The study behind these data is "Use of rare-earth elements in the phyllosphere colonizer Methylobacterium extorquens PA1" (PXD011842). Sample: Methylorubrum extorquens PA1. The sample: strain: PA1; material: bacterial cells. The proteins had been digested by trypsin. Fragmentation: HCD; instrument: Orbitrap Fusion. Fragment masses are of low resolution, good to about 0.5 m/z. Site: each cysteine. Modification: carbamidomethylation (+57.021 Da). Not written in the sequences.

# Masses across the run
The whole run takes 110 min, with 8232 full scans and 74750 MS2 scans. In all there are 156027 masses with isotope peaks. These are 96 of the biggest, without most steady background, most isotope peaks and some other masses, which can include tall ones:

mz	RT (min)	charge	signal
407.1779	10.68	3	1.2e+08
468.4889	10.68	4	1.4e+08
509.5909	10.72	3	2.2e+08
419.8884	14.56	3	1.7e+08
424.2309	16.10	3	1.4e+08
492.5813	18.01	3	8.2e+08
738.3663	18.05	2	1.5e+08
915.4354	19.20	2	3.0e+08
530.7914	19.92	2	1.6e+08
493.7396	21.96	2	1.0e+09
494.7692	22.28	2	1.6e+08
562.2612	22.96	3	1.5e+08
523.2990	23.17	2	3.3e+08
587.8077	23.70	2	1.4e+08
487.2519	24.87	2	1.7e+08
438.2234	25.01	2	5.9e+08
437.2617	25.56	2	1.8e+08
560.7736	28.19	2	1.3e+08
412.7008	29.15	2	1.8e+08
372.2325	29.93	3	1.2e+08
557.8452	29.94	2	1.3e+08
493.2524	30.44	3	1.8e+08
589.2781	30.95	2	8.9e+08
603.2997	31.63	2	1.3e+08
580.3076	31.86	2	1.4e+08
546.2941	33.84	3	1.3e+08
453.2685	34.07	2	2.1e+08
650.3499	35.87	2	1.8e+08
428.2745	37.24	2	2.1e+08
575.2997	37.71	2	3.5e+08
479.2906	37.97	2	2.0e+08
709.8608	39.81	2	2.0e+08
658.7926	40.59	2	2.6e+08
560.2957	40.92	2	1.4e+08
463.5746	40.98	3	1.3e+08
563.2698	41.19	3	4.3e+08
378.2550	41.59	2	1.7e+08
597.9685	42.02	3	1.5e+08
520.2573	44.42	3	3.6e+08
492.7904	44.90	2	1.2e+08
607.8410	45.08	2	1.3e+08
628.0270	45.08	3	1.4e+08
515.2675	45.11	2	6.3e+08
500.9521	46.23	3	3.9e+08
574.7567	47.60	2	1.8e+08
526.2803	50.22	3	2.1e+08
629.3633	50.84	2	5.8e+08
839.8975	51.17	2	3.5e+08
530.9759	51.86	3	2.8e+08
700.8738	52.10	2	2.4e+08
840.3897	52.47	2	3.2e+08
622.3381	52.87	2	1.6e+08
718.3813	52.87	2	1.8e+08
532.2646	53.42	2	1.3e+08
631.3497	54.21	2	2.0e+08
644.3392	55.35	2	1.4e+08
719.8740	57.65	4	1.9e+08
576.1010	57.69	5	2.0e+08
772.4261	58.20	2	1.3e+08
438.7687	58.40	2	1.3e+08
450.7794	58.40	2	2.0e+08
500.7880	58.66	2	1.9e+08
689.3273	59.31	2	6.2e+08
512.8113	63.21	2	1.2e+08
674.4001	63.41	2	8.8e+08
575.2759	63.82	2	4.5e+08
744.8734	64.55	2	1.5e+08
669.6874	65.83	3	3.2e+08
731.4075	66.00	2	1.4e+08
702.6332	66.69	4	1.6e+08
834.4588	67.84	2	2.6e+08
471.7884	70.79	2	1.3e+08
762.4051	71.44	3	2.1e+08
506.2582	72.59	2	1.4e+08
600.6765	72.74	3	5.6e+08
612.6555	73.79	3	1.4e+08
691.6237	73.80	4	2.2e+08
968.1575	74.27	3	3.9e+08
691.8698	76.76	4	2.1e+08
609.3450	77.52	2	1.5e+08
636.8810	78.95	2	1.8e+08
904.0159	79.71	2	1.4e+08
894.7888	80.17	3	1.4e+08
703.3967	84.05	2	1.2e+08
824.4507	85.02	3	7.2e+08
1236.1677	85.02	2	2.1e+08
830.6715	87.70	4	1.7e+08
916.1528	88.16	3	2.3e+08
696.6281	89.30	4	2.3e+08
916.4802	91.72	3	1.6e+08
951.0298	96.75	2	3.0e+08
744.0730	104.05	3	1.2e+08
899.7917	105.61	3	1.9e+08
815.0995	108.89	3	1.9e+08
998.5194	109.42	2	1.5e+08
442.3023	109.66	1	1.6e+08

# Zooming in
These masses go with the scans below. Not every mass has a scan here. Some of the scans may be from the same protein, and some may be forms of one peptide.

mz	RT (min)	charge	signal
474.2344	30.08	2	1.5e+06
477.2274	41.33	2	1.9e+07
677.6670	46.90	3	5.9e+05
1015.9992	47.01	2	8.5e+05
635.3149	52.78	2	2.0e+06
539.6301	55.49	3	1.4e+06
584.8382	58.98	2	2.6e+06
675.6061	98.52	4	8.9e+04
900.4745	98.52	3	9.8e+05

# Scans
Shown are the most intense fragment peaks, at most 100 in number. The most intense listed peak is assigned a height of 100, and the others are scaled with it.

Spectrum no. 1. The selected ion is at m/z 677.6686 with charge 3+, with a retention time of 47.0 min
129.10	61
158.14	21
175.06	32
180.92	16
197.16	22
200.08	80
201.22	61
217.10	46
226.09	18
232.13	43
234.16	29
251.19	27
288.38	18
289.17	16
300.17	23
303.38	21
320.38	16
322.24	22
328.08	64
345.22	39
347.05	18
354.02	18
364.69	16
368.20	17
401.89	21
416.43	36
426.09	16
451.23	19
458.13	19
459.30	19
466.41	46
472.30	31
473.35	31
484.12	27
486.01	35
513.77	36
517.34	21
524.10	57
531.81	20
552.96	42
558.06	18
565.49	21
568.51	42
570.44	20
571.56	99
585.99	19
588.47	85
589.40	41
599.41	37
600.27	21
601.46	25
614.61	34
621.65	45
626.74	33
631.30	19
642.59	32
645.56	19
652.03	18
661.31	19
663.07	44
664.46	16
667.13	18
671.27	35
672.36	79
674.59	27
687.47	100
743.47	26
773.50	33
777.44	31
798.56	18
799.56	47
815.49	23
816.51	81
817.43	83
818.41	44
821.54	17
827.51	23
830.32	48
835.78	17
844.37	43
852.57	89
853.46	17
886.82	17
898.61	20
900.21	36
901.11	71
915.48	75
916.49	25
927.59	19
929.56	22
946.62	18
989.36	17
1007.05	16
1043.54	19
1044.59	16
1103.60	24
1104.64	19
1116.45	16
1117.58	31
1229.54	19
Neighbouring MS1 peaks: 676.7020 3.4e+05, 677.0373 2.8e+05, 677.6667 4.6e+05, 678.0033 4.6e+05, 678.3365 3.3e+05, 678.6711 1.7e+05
Annotation: 175.06 [y1] | 288.38 [y2] | 345.22 [y3] | 588.47 [y5] | 687.47 [y6] | 816.51 [y7] | 915.48 [y8] | 1043.54 [y9] | 852.57 [y16++] | 129.10 [b2] | 200.08 [b3] | 328.08 [b4] | 773.50 [b8] | 451.23 [b10++] | 1116.45 [b12] | 158.14 [y1-NH3] | 599.41 [b13-H2O++] | 844.37 [b9 or b17++] | 589.40 [y5 isotope]
Best candidate: AGAQPQGYAGSQVEVDQGLR
Confidence in the match: near certain
Protein: Bax inhibitor-1/YccA family protein (KEC54_12800, A0AAX3WLC9, Methylorubrum extorquens)

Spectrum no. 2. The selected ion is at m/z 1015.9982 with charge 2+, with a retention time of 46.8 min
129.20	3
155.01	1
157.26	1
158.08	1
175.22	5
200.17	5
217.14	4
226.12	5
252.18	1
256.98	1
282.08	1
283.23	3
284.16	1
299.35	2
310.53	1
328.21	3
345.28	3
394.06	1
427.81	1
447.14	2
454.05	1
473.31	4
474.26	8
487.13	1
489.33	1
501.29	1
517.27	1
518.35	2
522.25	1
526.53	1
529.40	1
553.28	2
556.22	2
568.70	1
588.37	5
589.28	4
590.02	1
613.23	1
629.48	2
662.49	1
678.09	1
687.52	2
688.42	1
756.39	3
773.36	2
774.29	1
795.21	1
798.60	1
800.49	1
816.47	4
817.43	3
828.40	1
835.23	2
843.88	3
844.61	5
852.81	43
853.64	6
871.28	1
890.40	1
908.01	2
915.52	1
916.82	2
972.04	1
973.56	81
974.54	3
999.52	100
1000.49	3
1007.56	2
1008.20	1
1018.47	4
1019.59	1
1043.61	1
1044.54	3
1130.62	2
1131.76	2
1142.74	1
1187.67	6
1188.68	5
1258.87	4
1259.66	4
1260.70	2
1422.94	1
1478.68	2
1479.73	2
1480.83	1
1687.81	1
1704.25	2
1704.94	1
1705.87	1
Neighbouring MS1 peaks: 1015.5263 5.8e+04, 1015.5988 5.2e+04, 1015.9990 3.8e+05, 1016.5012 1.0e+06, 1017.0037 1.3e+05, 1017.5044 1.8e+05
Same neutral mass as scan 1, in a different charge state and at about the same time. Recurring here: that scan's b2, b3, b4, y1, y3, y5, y6 and y16++.
Annotation: 175.22 [y1] | 345.28 [y3] | 473.31 [y4] | 588.37 [y5] | 687.52 [y6] | 1130.62 [y10] | 852.81 [y16++] | 129.20 [b2] | 200.17 [b3] | 328.21 [b4] | 553.28 [b6] | 844.61 [b9] | 756.39 [b8-NH3] | 688.42 [y6 isotope] | 1131.76 [y10 isotope]
Best candidate: AGAQPQGYAGSQVEVDQGLR
Confidence in the match: near certain
Protein: Bax inhibitor-1/YccA family protein (KEC54_12800, A0AAX3WLC9, Methylorubrum extorquens)

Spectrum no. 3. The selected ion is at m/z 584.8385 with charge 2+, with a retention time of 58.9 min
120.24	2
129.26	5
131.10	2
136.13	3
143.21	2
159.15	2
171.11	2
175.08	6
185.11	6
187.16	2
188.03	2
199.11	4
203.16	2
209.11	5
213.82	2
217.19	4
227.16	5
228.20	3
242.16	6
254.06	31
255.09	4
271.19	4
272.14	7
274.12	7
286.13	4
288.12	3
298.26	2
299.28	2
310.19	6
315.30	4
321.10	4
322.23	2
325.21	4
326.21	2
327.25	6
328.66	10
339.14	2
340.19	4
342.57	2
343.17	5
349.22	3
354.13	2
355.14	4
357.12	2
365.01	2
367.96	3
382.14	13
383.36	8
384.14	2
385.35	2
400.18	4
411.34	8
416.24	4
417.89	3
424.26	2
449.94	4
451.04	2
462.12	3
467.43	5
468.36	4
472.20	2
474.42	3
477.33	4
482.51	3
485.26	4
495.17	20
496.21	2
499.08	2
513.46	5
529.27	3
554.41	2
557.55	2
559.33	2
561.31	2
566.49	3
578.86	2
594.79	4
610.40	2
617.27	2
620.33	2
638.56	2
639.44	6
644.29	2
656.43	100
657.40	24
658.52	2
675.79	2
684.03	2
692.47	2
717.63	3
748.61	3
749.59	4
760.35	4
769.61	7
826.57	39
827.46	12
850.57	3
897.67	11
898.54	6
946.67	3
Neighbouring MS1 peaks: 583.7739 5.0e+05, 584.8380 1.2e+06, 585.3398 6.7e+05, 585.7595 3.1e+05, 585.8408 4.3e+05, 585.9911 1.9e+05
Annotation: 175.08 [y1] | 274.12 [y2] | 559.33 [y5] | 656.43 [y6] | 328.66 [y6++] | 769.61 [y7] | 826.57 [y8] | 897.67 [y9] | 272.14 [b3] | 343.17 [b4] | 400.18 [b5] | 513.46 [b6] | 610.40 [b7] | 254.06 [b3-H2O] | 325.21 [b4-H2O] | 382.14 [b5-H2O] | 495.17 [b6-H2O] | 315.30 [a4] | 496.21 [b6-H2O isotope] | 657.40 [y6 isotope] | 827.46 [y8 isotope] | 898.54 [y9 isotope]
Best candidate: GTLAGLPGVEVR
Confidence in the match: near certain
Protein: ATP phosphoribosyltransferase (hisG, A0A1P8QWN9, Methylorubrum extorquens)

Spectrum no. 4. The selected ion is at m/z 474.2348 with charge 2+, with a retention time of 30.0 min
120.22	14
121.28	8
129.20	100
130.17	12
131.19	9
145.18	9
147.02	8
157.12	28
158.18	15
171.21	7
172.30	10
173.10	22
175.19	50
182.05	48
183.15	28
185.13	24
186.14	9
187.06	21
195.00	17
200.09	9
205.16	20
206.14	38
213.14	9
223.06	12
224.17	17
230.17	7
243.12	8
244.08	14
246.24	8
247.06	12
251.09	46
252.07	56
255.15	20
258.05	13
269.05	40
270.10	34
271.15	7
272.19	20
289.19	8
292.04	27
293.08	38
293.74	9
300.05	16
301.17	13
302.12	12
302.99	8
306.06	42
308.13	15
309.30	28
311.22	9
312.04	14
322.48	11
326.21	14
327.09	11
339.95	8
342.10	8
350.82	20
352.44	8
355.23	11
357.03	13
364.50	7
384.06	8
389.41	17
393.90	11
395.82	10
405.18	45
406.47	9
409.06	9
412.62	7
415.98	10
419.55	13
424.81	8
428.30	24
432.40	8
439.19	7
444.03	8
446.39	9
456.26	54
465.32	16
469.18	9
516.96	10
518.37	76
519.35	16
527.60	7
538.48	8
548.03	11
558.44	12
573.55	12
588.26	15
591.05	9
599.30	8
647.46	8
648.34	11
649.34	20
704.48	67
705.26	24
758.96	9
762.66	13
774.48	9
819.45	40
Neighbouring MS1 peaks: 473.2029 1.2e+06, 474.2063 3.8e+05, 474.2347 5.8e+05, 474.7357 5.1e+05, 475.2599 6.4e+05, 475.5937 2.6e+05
Annotation: 175.19 [y1] | 306.06 [y2] | 405.18 [y3] | 518.37 [y4] | 647.46 [y5] | 704.48 [y6] | 819.45 [y7] | 129.20 [b2] | 244.08 [b3] | 157.12 [y1-H2O] | 465.32 [precursor-H2O++] | 519.35 [y4 isotope]
Best candidate: GADGEIVMR
Confidence in the match: near certain
Protein: ATP phosphoribosyltransferase (hisG, A0A1P8QWN9, Methylorubrum extorquens)

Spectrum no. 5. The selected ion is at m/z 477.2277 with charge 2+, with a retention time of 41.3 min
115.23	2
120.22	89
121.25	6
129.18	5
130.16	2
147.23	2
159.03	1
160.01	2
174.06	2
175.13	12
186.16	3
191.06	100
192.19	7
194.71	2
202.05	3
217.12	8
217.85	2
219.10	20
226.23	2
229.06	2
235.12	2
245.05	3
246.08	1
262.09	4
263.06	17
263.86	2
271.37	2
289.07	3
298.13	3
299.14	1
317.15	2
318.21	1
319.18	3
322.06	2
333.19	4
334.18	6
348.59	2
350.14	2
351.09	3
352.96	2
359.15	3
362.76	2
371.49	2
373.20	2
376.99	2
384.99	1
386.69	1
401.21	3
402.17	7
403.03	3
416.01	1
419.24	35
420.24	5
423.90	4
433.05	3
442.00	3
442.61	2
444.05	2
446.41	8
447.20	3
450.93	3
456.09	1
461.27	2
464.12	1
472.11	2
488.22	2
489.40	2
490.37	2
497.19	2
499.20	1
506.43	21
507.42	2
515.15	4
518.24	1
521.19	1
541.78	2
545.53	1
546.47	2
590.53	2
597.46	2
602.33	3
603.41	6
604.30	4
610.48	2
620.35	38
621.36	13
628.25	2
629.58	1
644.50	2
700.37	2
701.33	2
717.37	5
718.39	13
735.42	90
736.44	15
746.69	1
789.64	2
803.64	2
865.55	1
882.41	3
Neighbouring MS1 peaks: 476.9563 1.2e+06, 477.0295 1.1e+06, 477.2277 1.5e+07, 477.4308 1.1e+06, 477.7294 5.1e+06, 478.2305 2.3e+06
Annotation: 175.13 [y1] | 419.24 [y3] | 506.43 [y4] | 620.35 [y5] | 735.42 [y6] | 882.41 [y7] | 219.10 [b2] | 334.18 [b3] | 401.21 [y3-H2O] | 402.17 [y3-NH3] | 602.33 [y5-H2O] | 603.41 [y5-NH3] | 717.37 [y6-H2O] | 718.39 [y6-NH3] | 191.06 [a2] | 120.22 [imm F] | 507.42 [y4 isotope] | 621.36 [y5 isotope] | 736.44 [y6 isotope]
Best candidate: AFDNSPFR
Confidence in the match: near certain
Protein: Bax inhibitor-1/YccA family protein (KEC54_12800, A0AAX3WLC9, Methylorubrum extorquens)

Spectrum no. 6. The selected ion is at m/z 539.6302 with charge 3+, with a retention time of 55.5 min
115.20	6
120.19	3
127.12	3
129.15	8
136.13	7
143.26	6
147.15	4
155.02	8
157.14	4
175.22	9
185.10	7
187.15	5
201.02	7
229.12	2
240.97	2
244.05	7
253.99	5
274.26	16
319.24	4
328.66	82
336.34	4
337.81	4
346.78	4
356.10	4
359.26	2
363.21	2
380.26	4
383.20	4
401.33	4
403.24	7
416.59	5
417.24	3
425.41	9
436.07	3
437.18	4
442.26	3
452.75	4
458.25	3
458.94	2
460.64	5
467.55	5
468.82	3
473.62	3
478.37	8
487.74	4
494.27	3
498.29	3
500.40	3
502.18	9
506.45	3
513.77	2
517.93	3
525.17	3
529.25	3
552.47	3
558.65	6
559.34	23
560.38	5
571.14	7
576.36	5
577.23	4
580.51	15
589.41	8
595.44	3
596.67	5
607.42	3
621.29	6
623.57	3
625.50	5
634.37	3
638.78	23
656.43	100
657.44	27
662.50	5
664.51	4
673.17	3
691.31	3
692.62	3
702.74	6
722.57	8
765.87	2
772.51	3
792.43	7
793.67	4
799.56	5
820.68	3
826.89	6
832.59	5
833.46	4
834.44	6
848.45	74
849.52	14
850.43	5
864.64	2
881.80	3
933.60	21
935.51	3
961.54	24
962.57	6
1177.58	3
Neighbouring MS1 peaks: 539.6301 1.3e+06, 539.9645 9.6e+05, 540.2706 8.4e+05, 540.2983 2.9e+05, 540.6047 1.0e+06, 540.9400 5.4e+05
Compared with scan 3, this peptide measures about 448.21 Da heavier. Shared peaks include scan 3's y1, y2, y5, y6 and y6++. Moved by the same mass: scan 3's b5 to 848.45 (b8 here), b6 to 961.54 (b9 here).
Annotation: 175.22 [y1] | 274.26 [y2] | 403.24 [y3] | 502.18 [y4] | 559.34 [y5] | 656.43 [y6] | 328.66 [y6++] | 848.45 [b8] | 961.54 [b9] | 157.14 [y1-H2O] | 589.41 [b5-H2O] | 136.13 [imm Y] | 560.38 [y5 isotope] | 657.44 [y6 isotope] | 849.52 [b8 isotope] | 962.57 [b9 isotope]
Best candidate: EYRGTLAGLPGVEVR
Confidence in the match: near certain
Protein: ATP phosphoribosyltransferase (hisG, A0A1P8QWN9, Methylorubrum extorquens)

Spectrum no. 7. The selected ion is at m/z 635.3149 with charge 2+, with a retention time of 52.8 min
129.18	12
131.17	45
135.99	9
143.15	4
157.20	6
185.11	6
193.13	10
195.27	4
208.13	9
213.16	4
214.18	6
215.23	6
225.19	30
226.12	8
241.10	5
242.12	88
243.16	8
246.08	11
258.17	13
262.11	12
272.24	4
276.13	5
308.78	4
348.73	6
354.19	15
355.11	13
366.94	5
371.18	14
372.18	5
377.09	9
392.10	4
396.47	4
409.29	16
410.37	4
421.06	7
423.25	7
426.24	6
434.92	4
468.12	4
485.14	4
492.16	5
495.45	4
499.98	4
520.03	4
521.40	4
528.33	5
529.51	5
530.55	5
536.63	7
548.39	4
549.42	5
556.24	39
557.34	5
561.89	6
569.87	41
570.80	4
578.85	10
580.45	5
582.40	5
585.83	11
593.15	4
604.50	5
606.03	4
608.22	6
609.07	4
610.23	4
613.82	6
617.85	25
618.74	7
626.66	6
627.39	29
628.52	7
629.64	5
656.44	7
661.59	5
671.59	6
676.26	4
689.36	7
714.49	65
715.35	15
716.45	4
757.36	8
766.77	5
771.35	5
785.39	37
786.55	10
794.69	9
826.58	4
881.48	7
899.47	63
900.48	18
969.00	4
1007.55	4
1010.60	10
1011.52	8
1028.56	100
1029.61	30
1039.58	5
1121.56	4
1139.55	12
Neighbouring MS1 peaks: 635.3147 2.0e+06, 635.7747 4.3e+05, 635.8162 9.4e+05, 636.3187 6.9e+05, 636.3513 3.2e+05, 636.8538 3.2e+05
Annotation: 262.11 [y2] | 409.29 [y3] | 627.39 [y5] | 714.49 [y6] | 785.39 [y7] | 899.47 [y8] | 1028.56 [y9] | 578.85 [y10++] | 242.12 [b2] | 371.18 [b3] | 485.14 [b4] | 157.20 [y1-H2O] | 881.48 [y8-H2O] | 1010.60 [y9-H2O] | 1139.55 [y10-NH3] | 569.87 [y10-H2O++] | 225.19 [b2-NH3] | 354.19 [b3-NH3] | 468.12 [b4-NH3] | 214.18 [a2] | 556.24 [y4 or b5] | 372.18 [b3 isotope] | 410.37 [y3 isotope] | 628.52 [y5 isotope] | 715.35 [y6 isotope] | 786.55 [y7 isotope] | 900.48 [y8 isotope] | 1029.61 [y9 isotope]
Best candidate: LQENASAFFSR
Confidence in the match: near certain
Protein: ATP phosphoribosyltransferase (hisG, A0A1P8QWN9, Methylorubrum extorquens)

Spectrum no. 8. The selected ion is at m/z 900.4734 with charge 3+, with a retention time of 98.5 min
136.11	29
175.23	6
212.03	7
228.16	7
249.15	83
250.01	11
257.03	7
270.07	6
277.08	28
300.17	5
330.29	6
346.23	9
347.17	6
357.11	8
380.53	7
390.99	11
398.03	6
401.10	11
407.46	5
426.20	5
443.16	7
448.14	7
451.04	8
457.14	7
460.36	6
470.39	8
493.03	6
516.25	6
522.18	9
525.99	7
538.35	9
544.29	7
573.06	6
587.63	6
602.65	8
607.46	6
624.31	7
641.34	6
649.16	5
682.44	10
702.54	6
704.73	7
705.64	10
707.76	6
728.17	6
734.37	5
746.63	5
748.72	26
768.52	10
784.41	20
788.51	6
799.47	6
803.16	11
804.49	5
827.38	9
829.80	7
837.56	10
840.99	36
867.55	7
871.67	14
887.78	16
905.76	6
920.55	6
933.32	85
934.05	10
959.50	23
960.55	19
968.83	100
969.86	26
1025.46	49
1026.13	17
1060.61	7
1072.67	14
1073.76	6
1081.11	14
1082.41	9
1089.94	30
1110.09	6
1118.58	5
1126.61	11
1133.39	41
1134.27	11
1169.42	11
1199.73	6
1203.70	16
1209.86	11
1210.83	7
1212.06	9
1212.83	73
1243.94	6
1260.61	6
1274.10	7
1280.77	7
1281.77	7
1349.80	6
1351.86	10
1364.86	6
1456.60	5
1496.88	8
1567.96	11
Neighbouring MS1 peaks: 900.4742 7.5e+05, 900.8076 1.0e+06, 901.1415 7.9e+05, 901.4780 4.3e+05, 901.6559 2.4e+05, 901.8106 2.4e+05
Annotation: 175.23 [y1] | 401.10 [y3] | 516.25 [y4] | 803.16 [y7] | 959.50 [y9] | 1072.67 [y10] | 1280.77 [y12] | 1351.86 [y13] | 704.73 [y14++] | 470.39 [y14+++] | 748.72 [y15++] | 784.41 [y16++] | 933.32 [y19++] | 968.83 [y20++] | 1025.46 [y21++] | 1089.94 [y22++] | 1212.06 [y25++] | 277.08 [b2] | 522.18 [b5] | 346.23 [b3-H2O] | 249.15 [a2] | 1133.39 [b11 or y23++] | 136.11 [imm Y] | 1073.76 [y10 isotope]
Best candidate: YLSASEIAGQLASGAAHLGVTGEDLIR
Confidence in the match: near certain
Protein: ATP phosphoribosyltransferase (hisG, A0A1P8QWN9, Methylorubrum extorquens)

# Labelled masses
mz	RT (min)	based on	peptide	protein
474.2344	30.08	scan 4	GADGEIVMR	hisG
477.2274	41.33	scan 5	AFDNSPFR	Bax inhibitor-1/YccA family protein (A0AAX3WLC9)
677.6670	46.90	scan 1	AGAQPQGYAGSQVEVDQGLR	Bax inhibitor-1/YccA family protein (A0AAX3WLC9)
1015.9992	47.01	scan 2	AGAQPQGYAGSQVEVDQGLR	Bax inhibitor-1/YccA family protein (A0AAX3WLC9)
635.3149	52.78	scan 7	LQENASAFFSR	hisG
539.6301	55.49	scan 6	EYRGTLAGLPGVEVR	hisG
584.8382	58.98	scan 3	GTLAGLPGVEVR	hisG
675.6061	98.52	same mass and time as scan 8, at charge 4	YLSASEIAGQLASGAAHLGVTGEDLIR	hisG
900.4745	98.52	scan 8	YLSASEIAGQLASGAAHLGVTGEDLIR	hisG

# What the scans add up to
- Scans 1, 2 and 5: 2 peptides of Bax inhibitor-1/YccA family protein (KEC54_12800, A0AAX3WLC9, Methylorubrum extorquens). These scans cover residues 2-29 of its 258 residues.
- Scans 3, 4, 6, 7 and 8: 5 peptides of ATP phosphoribosyltransferase (hisG, A0A1P8QWN9, Methylorubrum extorquens). These scans cover residues 16-26, 39-80 and 273-281 of its 325 residues.